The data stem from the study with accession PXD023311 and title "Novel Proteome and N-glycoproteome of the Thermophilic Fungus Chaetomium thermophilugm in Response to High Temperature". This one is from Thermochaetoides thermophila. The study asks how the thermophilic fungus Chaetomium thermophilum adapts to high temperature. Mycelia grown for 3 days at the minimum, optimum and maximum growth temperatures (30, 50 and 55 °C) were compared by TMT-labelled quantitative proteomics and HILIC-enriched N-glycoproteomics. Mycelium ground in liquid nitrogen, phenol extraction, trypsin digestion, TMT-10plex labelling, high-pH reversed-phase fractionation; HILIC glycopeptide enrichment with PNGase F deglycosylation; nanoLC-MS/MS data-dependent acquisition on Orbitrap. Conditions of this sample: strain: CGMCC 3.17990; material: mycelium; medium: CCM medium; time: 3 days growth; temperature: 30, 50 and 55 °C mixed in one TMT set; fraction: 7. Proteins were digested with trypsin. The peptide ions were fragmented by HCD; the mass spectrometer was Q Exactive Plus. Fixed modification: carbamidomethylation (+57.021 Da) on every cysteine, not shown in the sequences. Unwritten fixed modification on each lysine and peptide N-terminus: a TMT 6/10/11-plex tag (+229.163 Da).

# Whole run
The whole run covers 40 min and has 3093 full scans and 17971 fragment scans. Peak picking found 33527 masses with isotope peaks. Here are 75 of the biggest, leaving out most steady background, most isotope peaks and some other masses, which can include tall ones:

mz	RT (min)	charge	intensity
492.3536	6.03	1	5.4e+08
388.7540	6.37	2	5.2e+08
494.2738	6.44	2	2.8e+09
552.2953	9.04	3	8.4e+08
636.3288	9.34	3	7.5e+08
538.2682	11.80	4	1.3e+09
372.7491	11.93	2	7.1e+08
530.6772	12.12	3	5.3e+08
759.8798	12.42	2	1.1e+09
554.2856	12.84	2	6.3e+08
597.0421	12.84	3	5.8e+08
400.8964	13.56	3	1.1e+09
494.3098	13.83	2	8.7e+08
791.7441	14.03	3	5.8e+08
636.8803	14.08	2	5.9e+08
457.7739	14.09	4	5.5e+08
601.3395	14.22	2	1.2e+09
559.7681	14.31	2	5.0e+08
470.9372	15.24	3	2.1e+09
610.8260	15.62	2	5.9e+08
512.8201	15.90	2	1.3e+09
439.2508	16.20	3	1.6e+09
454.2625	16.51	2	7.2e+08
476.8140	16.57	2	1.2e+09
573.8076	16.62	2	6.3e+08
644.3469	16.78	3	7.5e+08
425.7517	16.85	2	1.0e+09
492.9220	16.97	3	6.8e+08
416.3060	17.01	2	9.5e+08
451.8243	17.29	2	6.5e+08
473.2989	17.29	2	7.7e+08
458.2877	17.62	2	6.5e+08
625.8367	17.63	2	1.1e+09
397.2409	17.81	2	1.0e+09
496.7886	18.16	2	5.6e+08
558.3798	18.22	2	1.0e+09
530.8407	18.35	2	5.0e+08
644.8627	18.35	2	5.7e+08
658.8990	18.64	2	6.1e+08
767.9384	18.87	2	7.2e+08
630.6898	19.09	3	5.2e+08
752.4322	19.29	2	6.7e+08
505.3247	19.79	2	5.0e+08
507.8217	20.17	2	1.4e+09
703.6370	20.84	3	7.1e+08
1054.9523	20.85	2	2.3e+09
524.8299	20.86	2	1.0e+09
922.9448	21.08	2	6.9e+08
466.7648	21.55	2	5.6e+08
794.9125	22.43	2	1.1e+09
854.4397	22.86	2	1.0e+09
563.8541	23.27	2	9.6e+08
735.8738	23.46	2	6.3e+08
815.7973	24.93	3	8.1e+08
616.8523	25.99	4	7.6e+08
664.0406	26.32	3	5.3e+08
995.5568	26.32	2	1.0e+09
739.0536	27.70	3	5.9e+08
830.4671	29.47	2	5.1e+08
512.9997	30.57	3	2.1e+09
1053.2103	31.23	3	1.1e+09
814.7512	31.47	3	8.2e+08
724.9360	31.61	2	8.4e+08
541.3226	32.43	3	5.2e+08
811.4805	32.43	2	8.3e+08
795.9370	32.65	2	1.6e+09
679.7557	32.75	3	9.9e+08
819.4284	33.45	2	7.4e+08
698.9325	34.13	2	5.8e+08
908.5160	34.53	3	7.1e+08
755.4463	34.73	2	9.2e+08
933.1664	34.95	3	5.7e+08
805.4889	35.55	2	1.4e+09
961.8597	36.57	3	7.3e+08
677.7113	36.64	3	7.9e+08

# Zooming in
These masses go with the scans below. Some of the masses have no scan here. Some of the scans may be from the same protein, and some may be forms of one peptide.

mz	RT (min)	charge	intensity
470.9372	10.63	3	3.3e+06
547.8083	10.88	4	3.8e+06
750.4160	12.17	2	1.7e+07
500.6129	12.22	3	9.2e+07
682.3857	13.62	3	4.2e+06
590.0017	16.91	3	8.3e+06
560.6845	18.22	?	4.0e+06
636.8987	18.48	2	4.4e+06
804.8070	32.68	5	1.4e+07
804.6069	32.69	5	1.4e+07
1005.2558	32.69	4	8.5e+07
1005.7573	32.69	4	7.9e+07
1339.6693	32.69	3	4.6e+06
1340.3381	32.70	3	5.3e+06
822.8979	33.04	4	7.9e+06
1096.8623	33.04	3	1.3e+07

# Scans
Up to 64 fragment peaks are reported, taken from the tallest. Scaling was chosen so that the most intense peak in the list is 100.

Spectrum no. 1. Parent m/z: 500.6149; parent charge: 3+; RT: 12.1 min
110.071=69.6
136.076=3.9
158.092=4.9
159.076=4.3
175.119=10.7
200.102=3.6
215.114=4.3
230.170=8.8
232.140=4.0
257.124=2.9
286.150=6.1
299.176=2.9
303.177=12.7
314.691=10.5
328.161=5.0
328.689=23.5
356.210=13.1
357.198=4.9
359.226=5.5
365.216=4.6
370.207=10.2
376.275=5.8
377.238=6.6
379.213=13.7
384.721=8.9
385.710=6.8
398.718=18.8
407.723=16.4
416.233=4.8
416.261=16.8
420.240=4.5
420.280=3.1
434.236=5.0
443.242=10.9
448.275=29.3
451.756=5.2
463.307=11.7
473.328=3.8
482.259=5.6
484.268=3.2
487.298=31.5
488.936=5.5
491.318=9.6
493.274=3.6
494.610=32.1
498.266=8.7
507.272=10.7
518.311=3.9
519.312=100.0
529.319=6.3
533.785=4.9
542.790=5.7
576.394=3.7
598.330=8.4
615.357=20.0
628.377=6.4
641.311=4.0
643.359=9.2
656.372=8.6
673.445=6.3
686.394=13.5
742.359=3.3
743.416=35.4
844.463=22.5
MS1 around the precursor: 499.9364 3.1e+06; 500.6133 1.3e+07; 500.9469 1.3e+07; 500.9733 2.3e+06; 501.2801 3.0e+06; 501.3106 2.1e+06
Interpreted peaks:
519.312 → b3
110.071 → H immonium
743.416 → y8
494.610 → parent-H2O(3+)
487.298 → y5
448.275 → b2
328.689 → b4(2+)
844.463 → y9
615.357 → y6
398.718 → b6-H2O(2+)
416.261 → y4
407.723 → b6(2+)
379.213 → b5(2+)
686.394 → y7
303.177 → y3
443.242 → b7(2+)
175.119 → y1
507.272 → b8(2+)
370.207 → b5-H2O(2+)
491.318 → a3
230.170 → tag ion
498.266 → b8-H2O(2+)
656.372 → b4
598.330 → y6-NH3
377.238 → b1
628.377 → a4
286.150 → y3-NH3
542.790 → b9(2+)
482.259 → y10-H2O(2+)
434.236 → b7-H2O(2+)
328.161 → internal GAQA
158.092 → y1-NH3
533.785 → b9-H2O(2+)
215.114 → y2-NH3
159.076 → internal TG
232.140 → y2
200.102 → internal AQ
420.280 → a2
257.124 → internal GAQ
Assignment: FAAHTGAQAIAGR [very high]
Source protein: Small ribosomal subunit protein uS2 (RPS0, G0RYF9, Chaetomium thermophilum)
Probable second peptide in the scan: DALNLTNQHSR, 3+, precursor 499.94. Ions: b2 416.233, b3 529.319, y5 641.311, b4 643.359, y6 742.359

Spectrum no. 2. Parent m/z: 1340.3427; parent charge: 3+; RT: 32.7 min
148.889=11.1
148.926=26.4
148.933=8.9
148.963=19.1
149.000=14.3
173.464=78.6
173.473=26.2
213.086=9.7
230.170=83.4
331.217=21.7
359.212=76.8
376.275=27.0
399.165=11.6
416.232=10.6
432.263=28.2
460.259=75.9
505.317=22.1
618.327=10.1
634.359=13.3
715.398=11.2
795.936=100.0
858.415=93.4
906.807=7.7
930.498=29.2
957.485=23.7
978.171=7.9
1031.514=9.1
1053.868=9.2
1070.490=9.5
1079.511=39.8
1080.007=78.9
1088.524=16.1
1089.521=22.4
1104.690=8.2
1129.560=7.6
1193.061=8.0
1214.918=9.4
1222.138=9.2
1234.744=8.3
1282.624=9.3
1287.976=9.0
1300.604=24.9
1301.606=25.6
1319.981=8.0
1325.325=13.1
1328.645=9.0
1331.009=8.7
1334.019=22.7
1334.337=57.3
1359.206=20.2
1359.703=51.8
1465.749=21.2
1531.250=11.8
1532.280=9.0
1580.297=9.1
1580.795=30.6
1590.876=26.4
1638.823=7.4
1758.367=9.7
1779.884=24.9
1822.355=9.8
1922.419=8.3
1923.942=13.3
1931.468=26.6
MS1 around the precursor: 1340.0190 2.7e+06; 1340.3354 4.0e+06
Interpreted peaks:
858.415 → b5
230.170 → tag ion
1080.007 → b15(2+) iso1
359.212 → b1
460.259 → b2
1359.703 → y18(2+) iso1
1079.511 → b15(2+)
1580.795 → y22(2+) iso1
930.498 → y12(2+)
432.263 → a2
376.275 → y1
1301.606 → b9 iso1
1300.604 → b9
957.485 → b6
1089.521 → b7 iso1
505.317 → y2
331.217 → a1
1359.206 → y18(2+)
1088.524 → b7
634.359 → y3
399.165 → internal PWD
1580.297 → y22(2+)
1104.690 → y5
Assignment: ETPWDVMPDLYFYRDPEAEAEEKIEEK with an M+2 precursor [high]
Source protein: Small ribosomal subunit protein uS2 (RPS0, G0RYF9, Chaetomium thermophilum)

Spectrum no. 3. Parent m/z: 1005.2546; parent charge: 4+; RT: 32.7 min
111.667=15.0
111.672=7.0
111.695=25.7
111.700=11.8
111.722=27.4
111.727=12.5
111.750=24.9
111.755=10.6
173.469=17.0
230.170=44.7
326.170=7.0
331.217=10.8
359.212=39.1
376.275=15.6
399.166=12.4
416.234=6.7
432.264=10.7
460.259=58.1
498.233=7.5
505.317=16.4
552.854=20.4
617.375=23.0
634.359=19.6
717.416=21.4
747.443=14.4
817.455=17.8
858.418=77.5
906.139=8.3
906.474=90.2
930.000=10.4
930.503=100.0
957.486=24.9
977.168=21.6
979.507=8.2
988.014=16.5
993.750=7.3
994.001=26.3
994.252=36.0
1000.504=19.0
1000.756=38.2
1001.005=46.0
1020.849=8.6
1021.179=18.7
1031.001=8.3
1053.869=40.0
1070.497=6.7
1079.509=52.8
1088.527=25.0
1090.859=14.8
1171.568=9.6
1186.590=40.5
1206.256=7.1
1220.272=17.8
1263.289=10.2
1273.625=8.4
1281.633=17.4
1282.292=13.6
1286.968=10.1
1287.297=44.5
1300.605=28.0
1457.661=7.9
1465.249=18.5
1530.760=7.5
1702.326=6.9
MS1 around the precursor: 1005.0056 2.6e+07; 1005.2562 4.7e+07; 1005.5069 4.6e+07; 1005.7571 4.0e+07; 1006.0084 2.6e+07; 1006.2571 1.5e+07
Interpreted peaks:
930.503 → y12(2+)
906.474 → y18(3+)
858.418 → b5
460.259 → b2
1079.509 → b15(2+)
1001.005 → parent-NH3(4+) iso1
230.170 → tag ion
1186.590 → y25(3+)
1053.869 → y22(3+)
359.212 → b1
1000.756 → parent-NH3(4+)
1300.605 → b9
1088.527 → b7
957.486 → b6
617.375 → y6(2+)
977.168 → y20(3+)
717.416 → y8(2+)
552.854 → y5(2+)
634.359 → y3
1000.504 → parent-H2O(4+)
1021.179 → y21(3+) iso1
1465.249 → y20(2+)
817.455 → y10(2+)
1220.272 → y26(3+)
988.014 → y13(2+)
505.317 → y2
376.275 → y1
1090.859 → b23(3+)
747.443 → y4
399.166 → internal PWD
331.217 → a1
432.264 → a2
1171.568 → b25(3+)
1020.849 → y21(3+)
979.507 → y13-NH3(2+)
1530.760 → y21(2+)
498.233 → internal PWDV
326.170 → internal PDL
Assignment: ETPWDVMPDLYFYRDPEAEAEEKIEEK with an M+1 precursor [very high]
Source protein: Small ribosomal subunit protein uS2 (RPS0, G0RYF9, Chaetomium thermophilum)

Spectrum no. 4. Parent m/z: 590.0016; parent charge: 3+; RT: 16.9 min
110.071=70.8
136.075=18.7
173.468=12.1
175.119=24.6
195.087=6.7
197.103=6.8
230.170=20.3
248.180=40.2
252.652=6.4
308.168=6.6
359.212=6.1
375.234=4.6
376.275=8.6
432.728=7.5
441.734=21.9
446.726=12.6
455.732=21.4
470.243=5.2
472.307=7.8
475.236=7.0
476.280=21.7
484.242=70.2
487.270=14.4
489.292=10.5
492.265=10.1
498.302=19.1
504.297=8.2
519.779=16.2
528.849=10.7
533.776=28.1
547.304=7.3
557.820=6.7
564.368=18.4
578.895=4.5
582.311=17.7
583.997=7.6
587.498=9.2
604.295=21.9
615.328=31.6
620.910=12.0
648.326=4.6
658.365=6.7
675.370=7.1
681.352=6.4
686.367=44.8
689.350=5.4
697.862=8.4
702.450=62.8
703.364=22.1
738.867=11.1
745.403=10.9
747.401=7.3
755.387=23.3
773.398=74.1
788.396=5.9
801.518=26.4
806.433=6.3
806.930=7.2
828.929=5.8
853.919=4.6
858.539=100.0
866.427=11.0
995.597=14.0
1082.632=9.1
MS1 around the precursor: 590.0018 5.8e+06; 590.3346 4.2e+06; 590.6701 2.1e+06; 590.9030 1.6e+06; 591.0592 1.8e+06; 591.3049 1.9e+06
Interpreted peaks:
858.539 → y8
773.398 → b5
110.071 → H immonium
484.242 → b7(2+)
702.450 → y6
686.367 → b4
615.328 → b3
533.776 → b8(2+)
801.518 → y7
175.119 → y1
755.387 → b5-H2O
476.280 → y4
455.732 → b6(2+)
230.170 → tag ion
498.302 → y9(2+)
487.270 → b2
995.597 → y9
446.726 → b6-H2O(2+)
745.403 → a5
489.292 → y9-H2O(2+)
1082.632 → y10
583.997 → parent-H2O(3+)
475.236 → b7-H2O(2+)
195.087 → internal HG
359.212 → b1
470.243 → b2-NH3
375.234 → y3
Assignment: EQQASHGVLLTSLR [very high]
Source protein: Phosphatase PP2A regulatory subunit A/Splicing factor 3B subunit 1-like HEAT repeat domain-containing protein (CTHT_0026380, G0S6I9, Chaetomium thermophilum)

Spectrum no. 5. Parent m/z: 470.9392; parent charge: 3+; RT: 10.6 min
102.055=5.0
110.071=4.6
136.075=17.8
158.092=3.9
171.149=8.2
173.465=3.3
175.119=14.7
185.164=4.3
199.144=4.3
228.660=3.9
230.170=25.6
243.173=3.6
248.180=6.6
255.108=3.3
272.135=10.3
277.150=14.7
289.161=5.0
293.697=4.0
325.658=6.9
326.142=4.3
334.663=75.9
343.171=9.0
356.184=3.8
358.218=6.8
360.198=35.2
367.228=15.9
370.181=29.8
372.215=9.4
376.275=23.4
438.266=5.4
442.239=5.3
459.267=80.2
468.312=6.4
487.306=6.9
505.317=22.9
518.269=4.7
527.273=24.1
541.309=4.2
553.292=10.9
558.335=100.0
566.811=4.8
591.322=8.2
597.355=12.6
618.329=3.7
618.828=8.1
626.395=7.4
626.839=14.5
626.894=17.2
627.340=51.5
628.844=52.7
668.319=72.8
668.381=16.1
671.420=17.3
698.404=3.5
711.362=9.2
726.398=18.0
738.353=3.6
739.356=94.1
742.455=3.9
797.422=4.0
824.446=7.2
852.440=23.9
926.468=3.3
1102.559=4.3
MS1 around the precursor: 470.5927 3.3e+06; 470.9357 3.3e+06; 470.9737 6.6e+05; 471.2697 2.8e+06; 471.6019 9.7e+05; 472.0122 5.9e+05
Interpreted peaks:
230.170 → tag ion
376.275 → y1
505.317 → y2
726.398 → b4-NH3
136.075 → Y immonium
668.381 → y3
597.355 → b3-NH3
372.215 → b4(2+)
487.306 → y2-H2O
468.312 → b2-NH3
102.055 → E immonium
518.269 → b6(2+)
797.422 → y4
243.173 → b2(2+)
926.468 → y5
Assignment: VREEYEK [high]
Source protein: FAR1 domain-containing protein (CTHT_0038960, G0S3U9, Chaetomium thermophilum)
Probable second peptide in the scan: HADDAIVVANR, 3+, precursor 470.59. Ions: y1 175.119, y2 289.161, y3 360.198, b2 438.266, y4 459.267, b3 553.292, y5 558.335, b4 668.319, y6 671.420, b5 739.356, y7 742.455, b6 852.440

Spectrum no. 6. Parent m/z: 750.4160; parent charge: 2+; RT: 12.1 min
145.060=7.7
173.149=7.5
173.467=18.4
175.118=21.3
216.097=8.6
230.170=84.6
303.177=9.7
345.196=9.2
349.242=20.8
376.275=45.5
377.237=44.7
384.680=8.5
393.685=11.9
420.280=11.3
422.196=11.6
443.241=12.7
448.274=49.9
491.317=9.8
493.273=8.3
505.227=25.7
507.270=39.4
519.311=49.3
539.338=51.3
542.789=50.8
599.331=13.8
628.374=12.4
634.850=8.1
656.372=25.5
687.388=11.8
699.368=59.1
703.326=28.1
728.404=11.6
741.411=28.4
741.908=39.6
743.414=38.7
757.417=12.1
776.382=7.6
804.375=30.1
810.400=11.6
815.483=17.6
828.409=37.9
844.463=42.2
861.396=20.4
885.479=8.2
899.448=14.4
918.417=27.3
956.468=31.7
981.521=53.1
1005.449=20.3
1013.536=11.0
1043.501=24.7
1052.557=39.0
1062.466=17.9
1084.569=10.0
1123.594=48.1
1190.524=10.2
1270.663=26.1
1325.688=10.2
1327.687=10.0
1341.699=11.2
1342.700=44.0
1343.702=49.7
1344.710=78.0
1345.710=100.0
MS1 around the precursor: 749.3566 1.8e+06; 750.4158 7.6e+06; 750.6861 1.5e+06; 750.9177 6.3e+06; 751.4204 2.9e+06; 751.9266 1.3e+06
The same neutral mass as scan 1, in a different charge state and at about the same time. The peaks in common include scan 1's b4, b7(2+), b8(2+), b9(2+), y1, y3, y8 and y9.
Interpreted peaks:
230.170 → tag ion
981.521 → y10
542.789 → b9(2+)
448.274 → b2
519.311 → b3
1123.594 → y12
377.237 → b1
844.463 → y9
741.908 → parent-NH3(2+)
507.270 → b8(2+)
1052.557 → y11
743.414 → y8
741.411 → parent-H2O(2+)
656.372 → b4
175.118 → y1
349.242 → a1
599.331 → b10(2+)
443.241 → b7(2+)
628.374 → a4
757.417 → b5
420.280 → a2
1013.536 → b8
1084.569 → b9
491.317 → a3
303.177 → y3
885.479 → b7
634.850 → b11(2+)
Assignment: FAAHTGAQAIAGR [very high]
Source protein: Small ribosomal subunit protein uS2 (RPS0, G0RYF9, Chaetomium thermophilum)

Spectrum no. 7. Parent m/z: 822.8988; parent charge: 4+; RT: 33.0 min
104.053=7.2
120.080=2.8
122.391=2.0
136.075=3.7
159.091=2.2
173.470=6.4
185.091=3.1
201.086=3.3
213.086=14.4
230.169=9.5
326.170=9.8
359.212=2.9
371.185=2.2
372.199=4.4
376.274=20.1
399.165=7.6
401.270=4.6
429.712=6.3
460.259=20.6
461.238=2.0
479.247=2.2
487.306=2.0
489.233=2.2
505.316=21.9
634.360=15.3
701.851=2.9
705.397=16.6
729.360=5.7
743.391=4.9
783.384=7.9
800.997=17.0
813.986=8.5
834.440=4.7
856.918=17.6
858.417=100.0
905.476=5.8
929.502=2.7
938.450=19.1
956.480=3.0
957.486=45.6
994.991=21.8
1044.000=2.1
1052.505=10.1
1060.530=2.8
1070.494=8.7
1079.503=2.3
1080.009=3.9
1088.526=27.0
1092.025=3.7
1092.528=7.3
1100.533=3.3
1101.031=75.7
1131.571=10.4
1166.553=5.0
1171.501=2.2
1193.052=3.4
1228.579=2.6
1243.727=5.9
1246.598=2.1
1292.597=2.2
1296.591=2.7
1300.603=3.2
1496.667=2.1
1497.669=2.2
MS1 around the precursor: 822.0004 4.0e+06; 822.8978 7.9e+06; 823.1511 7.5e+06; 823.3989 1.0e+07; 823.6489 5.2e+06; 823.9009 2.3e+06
Interpreted peaks:
858.417 → b5
1101.031 → y16(2+)
957.486 → b6
1088.526 → b7
505.316 → y2
994.991 → y14(2+)
460.259 → b2
376.274 → y1
938.450 → y13(2+)
856.918 → y12(2+)
705.397 → y4
634.360 → y3
213.086 → internal PD
1131.571 → y8
1052.505 → y15(2+)
326.170 → internal PDL
230.169 → tag ion
1070.494 → b15-H2O(2+)
783.384 → y11(2+)
399.165 → internal PWD
1092.528 → y16-NH3(2+)
104.053 → M immonium
905.476 → y6
1166.553 → y17(2+)
743.391 → b4
834.440 → y5
1080.009 → b15(2+) iso1
1092.025 → y16-H2O(2+)
136.075 → Y immonium
201.086 → internal EA
1300.603 → b9
185.091 → internal PD-CO
701.851 → y10(2+)
359.212 → b1
120.080 → F immonium
1060.530 → a7
1228.579 → y9-H2O
1079.503 → b15(2+)
159.091 → W immonium
1292.597 → b19(2+)
489.233 → internal PDLY
1044.000 → y15-NH3(2+)
1246.598 → y9
487.306 → y2-H2O
Assignment: ETPWDVMPDLYFYRDPEAEAEEK [very high]
Source protein: Small ribosomal subunit protein uS2 (RPS0, G0RYF9, Chaetomium thermophilum)

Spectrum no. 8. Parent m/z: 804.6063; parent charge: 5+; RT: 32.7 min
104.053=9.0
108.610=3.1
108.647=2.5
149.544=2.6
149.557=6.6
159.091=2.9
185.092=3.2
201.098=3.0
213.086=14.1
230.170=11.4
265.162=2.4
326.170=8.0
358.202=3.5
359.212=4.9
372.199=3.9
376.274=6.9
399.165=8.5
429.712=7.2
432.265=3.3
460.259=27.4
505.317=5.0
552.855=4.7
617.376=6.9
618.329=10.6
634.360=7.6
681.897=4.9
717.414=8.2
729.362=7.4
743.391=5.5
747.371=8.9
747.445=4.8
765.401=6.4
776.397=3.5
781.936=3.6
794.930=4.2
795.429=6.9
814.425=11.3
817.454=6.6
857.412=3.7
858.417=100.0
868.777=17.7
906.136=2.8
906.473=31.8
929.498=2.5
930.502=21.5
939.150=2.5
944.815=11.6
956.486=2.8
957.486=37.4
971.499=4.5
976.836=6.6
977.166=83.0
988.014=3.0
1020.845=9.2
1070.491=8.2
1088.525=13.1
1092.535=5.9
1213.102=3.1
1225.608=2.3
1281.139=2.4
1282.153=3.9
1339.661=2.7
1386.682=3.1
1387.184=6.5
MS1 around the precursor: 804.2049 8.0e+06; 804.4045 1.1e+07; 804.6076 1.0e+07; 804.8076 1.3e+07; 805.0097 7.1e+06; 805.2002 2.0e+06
Interpreted peaks:
858.417 → b5
977.166 → y20(3+)
957.486 → b6
906.473 → y18(3+)
460.259 → b2
930.502 → y12(2+)
868.777 → y17(3+)
213.086 → internal PD
1088.525 → b7
944.815 → y19(3+)
230.170 → tag ion
814.425 → y16(3+)
1020.845 → y21(3+)
104.053 → M immonium
399.165 → internal PWD
717.414 → y8(2+)
326.170 → internal PDL
634.360 → y3
376.274 → y1
617.376 → y6(2+)
817.454 → y10(2+)
765.401 → y15(3+)
743.391 → b4
505.317 → y2
359.212 → b1
681.897 → y7(2+)
747.445 → y4
552.855 → y5(2+)
781.936 → y9(2+)
432.265 → a2
185.092 → internal PD-CO
988.014 → y13(2+)
159.091 → W immonium
Assignment: ETPWDVMPDLYFYRDPEAEAEEKIEEK with an M+2 precursor [very high]
Source protein: Small ribosomal subunit protein uS2 (RPS0, G0RYF9, Chaetomium thermophilum)

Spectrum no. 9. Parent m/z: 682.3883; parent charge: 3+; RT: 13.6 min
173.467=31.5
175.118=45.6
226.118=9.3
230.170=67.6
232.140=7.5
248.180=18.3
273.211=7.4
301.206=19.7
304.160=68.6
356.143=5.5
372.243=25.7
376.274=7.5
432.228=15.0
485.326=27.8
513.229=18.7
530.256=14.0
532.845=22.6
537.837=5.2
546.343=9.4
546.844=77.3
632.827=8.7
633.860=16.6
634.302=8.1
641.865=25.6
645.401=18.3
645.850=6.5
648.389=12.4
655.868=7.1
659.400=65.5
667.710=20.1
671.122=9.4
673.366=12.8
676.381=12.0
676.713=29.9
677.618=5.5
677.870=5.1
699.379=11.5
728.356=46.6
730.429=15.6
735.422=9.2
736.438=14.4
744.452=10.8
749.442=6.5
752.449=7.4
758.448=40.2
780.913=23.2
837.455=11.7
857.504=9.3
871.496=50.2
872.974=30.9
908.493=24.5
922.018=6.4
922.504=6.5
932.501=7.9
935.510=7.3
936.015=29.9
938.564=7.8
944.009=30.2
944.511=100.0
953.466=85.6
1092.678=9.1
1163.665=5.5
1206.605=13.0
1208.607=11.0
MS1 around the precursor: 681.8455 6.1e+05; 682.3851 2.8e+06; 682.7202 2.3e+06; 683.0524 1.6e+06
Interpreted peaks:
953.466 → y8
546.844 → b6(2+)
304.160 → y2
230.170 → tag ion
659.400 → b8(2+)
871.496 → b12(2+)
728.356 → y6
175.118 → y1
758.448 → b10(2+)
872.974 → y13(2+)
936.015 → b13(2+)
676.713 → parent-NH3(3+)
485.326 → b3
372.243 → b2
780.913 → y11(2+)
301.206 → b1
513.229 → y4-NH3
530.256 → y4
648.389 → b4
676.381 → parent-H2O(3+)
837.455 → y12(2+)
699.379 → y10(2+)
226.118 → internal PQ
735.422 → b5
1092.678 → b6
273.211 → a1
655.868 → y9(2+)
749.442 → b10-H2O(2+)
356.143 → internal PEE
537.837 → b6-H2O(2+)
Assignment: AAIYSKPQPTPEER [high]
Source protein: FAR1 domain-containing protein (CTHT_0038960, G0S3U9, Chaetomium thermophilum)

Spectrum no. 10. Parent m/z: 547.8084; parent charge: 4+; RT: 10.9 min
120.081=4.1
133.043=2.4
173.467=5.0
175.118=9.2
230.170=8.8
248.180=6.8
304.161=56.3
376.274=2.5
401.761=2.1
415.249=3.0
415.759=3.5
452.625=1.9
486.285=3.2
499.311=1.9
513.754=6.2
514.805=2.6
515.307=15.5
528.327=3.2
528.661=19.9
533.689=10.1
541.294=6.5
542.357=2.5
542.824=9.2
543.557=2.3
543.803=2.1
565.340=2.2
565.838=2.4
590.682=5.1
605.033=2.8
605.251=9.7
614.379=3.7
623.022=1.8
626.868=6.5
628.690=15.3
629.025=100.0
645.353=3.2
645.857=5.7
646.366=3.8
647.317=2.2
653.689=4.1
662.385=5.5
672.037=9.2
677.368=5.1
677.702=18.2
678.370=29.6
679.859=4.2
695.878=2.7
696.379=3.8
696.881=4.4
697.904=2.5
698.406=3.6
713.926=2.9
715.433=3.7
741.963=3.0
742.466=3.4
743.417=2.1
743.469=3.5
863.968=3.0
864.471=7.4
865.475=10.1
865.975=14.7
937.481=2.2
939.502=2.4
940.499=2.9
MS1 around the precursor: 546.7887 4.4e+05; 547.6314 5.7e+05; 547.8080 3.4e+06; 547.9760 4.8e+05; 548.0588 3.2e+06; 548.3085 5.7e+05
Interpreted peaks:
629.025 → b11(3+)
304.161 → y2
528.661 → b8(3+)
605.251 → y5
175.118 → y1
672.037 → b12(3+)
230.170 → tag ion
590.682 → b10(3+)
679.859 → y10(2+)
415.759 → b3(2+)
543.557 → parent-NH3(4+)
543.803 → parent-NH3(4+) iso1
452.625 → b6(3+)
Assignment: ENKPAKLDGEDER [very low]
Source protein: Disulfide oxidoreductase-like protein (CTHT_0009100, G0S083, Chaetomium thermophilum), if the peptide is right

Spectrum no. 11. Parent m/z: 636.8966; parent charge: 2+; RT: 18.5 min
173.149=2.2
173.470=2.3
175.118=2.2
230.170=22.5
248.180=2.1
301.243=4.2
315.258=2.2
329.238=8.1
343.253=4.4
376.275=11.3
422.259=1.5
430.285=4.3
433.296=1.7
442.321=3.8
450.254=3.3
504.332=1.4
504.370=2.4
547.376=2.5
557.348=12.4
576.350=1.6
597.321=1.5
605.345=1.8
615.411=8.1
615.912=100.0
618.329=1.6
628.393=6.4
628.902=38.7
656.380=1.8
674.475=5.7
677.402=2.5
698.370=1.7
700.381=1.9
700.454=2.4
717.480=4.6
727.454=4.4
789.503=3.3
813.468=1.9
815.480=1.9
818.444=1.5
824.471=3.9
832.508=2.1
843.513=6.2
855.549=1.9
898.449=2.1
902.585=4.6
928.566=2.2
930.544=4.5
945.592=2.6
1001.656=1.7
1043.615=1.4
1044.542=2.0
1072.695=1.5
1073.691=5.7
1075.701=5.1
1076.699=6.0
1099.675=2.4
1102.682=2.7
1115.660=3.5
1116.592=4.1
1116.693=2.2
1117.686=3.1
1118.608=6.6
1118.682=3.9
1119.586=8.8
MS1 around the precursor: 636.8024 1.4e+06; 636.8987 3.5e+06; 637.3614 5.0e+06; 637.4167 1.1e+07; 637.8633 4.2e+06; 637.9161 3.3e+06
Interpreted peaks:
230.170 → tag ion
376.275 → y1
843.513 → y5
930.544 → y6
343.253 → b1
430.285 → b2
315.258 → a1
656.380 → b4
422.259 → y5(2+)
504.332 → y2
Assignment: LSPELQK [high]
Source protein: Mediator complex subunit 15 KIX domain-containing protein (CTHT_0070460, G0SHL5, Chaetomium thermophilum)

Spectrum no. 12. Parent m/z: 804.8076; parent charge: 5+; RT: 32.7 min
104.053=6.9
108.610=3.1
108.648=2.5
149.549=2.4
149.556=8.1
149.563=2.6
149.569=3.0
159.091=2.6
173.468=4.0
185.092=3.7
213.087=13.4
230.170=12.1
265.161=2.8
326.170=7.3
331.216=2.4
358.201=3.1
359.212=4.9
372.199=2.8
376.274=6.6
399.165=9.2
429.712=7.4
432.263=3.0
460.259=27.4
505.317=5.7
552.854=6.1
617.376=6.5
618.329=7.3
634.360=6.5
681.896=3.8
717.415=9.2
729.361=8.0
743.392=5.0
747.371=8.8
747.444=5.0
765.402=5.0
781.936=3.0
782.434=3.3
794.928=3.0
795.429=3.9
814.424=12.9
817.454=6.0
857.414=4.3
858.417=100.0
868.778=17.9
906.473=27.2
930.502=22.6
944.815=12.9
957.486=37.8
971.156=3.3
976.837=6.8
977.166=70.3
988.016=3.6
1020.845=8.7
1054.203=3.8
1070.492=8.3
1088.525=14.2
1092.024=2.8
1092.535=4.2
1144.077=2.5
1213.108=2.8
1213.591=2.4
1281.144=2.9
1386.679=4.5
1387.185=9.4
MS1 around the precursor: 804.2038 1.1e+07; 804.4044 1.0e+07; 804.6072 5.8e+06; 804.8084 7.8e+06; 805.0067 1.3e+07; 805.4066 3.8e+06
Interpreted peaks:
858.417 → b5
977.166 → y20(3+)
957.486 → b6
460.259 → b2
906.473 → y18(3+)
930.502 → y12(2+)
868.778 → y17(3+)
1088.525 → b7
213.087 → internal PD
814.424 → y16(3+)
944.815 → y19(3+)
230.170 → tag ion
399.165 → internal PWD
717.415 → y8(2+)
1020.845 → y21(3+)
326.170 → internal PDL
104.053 → M immonium
376.274 → y1
617.376 → y6(2+)
634.360 → y3
552.854 → y5(2+)
817.454 → y10(2+)
505.317 → y2
765.402 → y15(3+)
743.392 → b4
747.444 → y4
359.212 → b1
681.896 → y7(2+)
185.092 → internal PD-CO
988.016 → y13(2+)
782.434 → y9(2+) iso1
781.936 → y9(2+)
432.263 → a2
159.091 → W immonium
331.216 → a1
Assignment: ETPWDVMPDLYFYRDPEAEAEEKIEEK with an M+3 precursor [very high]
Source protein: Small ribosomal subunit protein uS2 (RPS0, G0RYF9, Chaetomium thermophilum)

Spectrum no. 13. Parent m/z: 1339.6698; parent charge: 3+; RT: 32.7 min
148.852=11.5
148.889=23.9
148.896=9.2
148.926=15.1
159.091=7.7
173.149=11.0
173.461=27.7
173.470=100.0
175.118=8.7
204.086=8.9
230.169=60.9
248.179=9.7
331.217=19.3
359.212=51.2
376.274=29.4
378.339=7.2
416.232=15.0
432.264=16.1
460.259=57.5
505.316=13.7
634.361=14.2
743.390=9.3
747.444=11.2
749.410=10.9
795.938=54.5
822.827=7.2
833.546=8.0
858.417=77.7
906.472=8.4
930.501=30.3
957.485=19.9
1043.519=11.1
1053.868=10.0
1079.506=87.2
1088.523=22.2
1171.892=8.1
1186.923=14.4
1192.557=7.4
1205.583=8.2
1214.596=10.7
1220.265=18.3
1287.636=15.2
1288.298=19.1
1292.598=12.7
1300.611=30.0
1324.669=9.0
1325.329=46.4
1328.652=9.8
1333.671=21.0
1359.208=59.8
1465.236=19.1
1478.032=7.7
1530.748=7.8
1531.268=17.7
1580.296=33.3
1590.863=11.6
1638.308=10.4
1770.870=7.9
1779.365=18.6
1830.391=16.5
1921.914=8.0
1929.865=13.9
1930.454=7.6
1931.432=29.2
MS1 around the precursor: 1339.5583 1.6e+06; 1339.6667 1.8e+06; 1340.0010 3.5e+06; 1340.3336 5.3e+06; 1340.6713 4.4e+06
Relative to scan 7, this peptide measures about 728.42 Da heavier. Recurring here: scan 7's b6, b7, b9, b15(2+), b19(2+), y1, y2 and y3. Shifted by that mass, divided by the ion's charge: that scan's y14(2+) to 1359.208 (y18(2+) here), y16(2+) to 1465.236 (y20(2+) here), y17(2+) to 1530.748 (y21(2+) here).
Interpreted peaks:
1079.506 → b15(2+)
858.417 → b5
230.169 → tag ion
1359.208 → y18(2+)
460.259 → b2
359.212 → b1
1580.296 → y22(2+)
930.501 → y12(2+)
1300.611 → b9
376.274 → y1
1088.523 → b7
1333.671 → parent-H2O(3+)
957.485 → b6
331.217 → a1
1465.236 → y20(2+)
1779.365 → y25(2+)
1220.265 → y26(3+)
432.264 → a2
634.361 → y3
505.316 → y2
1292.598 → b19(2+)
747.444 → y4
743.390 → b4
1770.870 → y25-NH3(2+)
1530.748 → y21(2+)
159.091 → W immonium
1192.557 → b17(2+)
Assignment: ETPWDVMPDLYFYRDPEAEAEEKIEEK [very high]
Source protein: Small ribosomal subunit protein uS2 (RPS0, G0RYF9, Chaetomium thermophilum)

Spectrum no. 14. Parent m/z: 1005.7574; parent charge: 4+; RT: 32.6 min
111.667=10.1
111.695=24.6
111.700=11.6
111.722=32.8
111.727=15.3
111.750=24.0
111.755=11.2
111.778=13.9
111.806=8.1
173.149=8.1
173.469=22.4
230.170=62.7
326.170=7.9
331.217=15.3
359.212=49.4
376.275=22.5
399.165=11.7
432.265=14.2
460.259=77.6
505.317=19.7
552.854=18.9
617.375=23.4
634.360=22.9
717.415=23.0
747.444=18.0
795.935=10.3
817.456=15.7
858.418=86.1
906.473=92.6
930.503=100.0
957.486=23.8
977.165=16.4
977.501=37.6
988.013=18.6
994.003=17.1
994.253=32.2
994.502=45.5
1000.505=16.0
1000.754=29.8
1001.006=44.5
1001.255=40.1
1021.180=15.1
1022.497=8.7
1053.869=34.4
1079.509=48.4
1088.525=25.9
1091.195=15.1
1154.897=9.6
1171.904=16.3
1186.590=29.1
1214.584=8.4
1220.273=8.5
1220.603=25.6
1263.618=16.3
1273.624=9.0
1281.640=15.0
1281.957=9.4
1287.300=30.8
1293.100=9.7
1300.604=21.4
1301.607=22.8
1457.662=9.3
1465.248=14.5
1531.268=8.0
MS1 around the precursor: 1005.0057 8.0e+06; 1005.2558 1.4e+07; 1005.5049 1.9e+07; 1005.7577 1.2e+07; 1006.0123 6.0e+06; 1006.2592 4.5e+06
Interpreted peaks:
930.503 → y12(2+)
906.473 → y18(3+)
858.418 → b5
460.259 → b2
230.170 → tag ion
359.212 → b1
1079.509 → b15(2+)
1001.006 → parent-NH3(4+) iso1
1001.255 → parent-NH3(4+) iso2
977.501 → y20(3+) iso1
1053.869 → y22(3+)
1000.754 → parent-NH3(4+)
1186.590 → y25(3+)
1088.525 → b7
1220.603 → y26(3+) iso1
957.486 → b6
617.375 → y6(2+)
717.415 → y8(2+)
634.360 → y3
1301.607 → b9 iso1
376.275 → y1
1300.604 → b9
505.317 → y2
552.854 → y5(2+)
988.013 → y13(2+)
747.444 → y4
977.165 → y20(3+)
1000.505 → parent-H2O(4+)
817.456 → y10(2+)
331.217 → a1
1465.248 → y20(2+)
432.265 → a2
399.165 → internal PWD
1220.273 → y26(3+)
1214.584 → b26(3+)
326.170 → internal PDL
Assignment: ETPWDVMPDLYFYRDPEAEAEEKIEEK with an M+3 precursor [very high]
Source protein: Small ribosomal subunit protein uS2 (RPS0, G0RYF9, Chaetomium thermophilum)

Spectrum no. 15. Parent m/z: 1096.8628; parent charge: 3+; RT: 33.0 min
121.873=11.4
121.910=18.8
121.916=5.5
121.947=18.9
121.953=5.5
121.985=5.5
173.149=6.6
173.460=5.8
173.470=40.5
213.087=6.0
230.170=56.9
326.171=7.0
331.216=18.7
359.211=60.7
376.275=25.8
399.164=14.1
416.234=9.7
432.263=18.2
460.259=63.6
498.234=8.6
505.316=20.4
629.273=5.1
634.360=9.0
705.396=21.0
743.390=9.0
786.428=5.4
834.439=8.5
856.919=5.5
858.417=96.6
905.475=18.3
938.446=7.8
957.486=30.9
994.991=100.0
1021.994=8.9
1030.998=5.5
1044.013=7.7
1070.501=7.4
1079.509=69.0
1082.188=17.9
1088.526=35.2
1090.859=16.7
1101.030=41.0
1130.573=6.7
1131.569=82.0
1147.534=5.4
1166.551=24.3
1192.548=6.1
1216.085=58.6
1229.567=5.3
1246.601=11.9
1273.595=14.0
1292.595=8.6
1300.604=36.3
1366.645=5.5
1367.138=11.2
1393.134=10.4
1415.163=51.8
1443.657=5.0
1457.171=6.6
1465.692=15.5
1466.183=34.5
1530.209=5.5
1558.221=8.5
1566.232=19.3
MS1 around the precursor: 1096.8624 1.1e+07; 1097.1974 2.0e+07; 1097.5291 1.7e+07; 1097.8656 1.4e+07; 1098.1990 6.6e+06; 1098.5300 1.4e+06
The same neutral mass as scan 7, at another charge and at about the same time. Recurring here: that scan's y6, y8, y9, y12(2+), y13(2+), y14(2+), y16(2+) and y17(2+).
Interpreted peaks:
994.991 → y14(2+)
858.417 → b5
1131.569 → y8
1079.509 → b15(2+)
460.259 → b2
359.211 → b1
1216.085 → y18(2+)
230.170 → tag ion
1415.163 → y21(2+)
1101.030 → y16(2+)
1300.604 → b9
1088.526 → b7
1466.183 → y22(2+) iso1
957.486 → b6
376.275 → y1
1166.551 → y17(2+)
705.396 → y4
505.316 → y2
331.216 → a1
905.475 → y6
432.263 → a2
1090.859 → parent-H2O(3+)
1465.692 → y22(2+)
399.164 → internal PWD
1273.595 → y19(2+)
1246.601 → y9
1367.138 → y20(2+) iso1
634.360 → y3
743.390 → b4
1021.994 → b14(2+)
1292.595 → b19(2+)
498.234 → internal PWDV
834.439 → y5
938.446 → y13(2+)
326.171 → internal PDL
1192.548 → b17(2+)
213.087 → internal PD
1366.645 → y20(2+)
856.919 → y12(2+)
1229.567 → y9-NH3
629.273 → internal PWDVM
Assignment: ETPWDVMPDLYFYRDPEAEAEEK [very high]
Source protein: Small ribosomal subunit protein uS2 (RPS0, G0RYF9, Chaetomium thermophilum)

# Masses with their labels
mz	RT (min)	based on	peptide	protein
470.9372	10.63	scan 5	VREEYEK	FAR1 domain-containing protein (G0S3U9)
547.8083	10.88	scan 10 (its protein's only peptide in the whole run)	ENKPAKLDGEDER (only a guess)	Disulfide oxidoreductase-like protein (G0S083), if the peptide is right (rests on one peptide)
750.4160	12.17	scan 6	FAAHTGAQAIAGR	RPS0
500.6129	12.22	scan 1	FAAHTGAQAIAGR	RPS0
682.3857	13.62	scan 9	AAIYSKPQPTPEER	FAR1 domain-containing protein (G0S3U9)
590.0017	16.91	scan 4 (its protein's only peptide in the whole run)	EQQASHGVLLTSLR	Phosphatase PP2A regulatory subunit A/Splicing factor 3B subunit 1-like HEAT repeat domain-containing protein (G0S6I9) (rests on one peptide)
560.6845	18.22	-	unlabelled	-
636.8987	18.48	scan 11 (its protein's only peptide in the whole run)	LSPELQK	Mediator complex subunit 15 KIX domain-containing protein (G0SHL5) (rests on one peptide)
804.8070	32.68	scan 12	ETPWDVMPDLYFYRDPEAEAEEKIEEK with an M+3 precursor	RPS0
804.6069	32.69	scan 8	ETPWDVMPDLYFYRDPEAEAEEKIEEK with an M+2 precursor	RPS0
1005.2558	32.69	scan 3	ETPWDVMPDLYFYRDPEAEAEEKIEEK with an M+1 precursor	RPS0
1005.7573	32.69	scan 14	ETPWDVMPDLYFYRDPEAEAEEKIEEK with an M+3 precursor	RPS0
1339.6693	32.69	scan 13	ETPWDVMPDLYFYRDPEAEAEEKIEEK	RPS0
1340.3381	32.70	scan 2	ETPWDVMPDLYFYRDPEAEAEEKIEEK with an M+2 precursor	RPS0
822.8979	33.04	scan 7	ETPWDVMPDLYFYRDPEAEAEEK	RPS0
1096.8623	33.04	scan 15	ETPWDVMPDLYFYRDPEAEAEEK	RPS0

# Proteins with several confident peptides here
- Scans 1, 2, 3, 6, 7, 8, 12, 13, 14 and 15: 3 peptides of Small ribosomal subunit protein uS2 (RPS0, G0RYF9, Chaetomium thermophilum). These scans cover residues 92-104 and 195-221 of its 285 residues.
- Scans 5 and 9: 2 peptides of FAR1 domain-containing protein (CTHT_0038960, G0S3U9, Chaetomium thermophilum). These scans cover residues 704-717 and 729-735 of its 785 residues.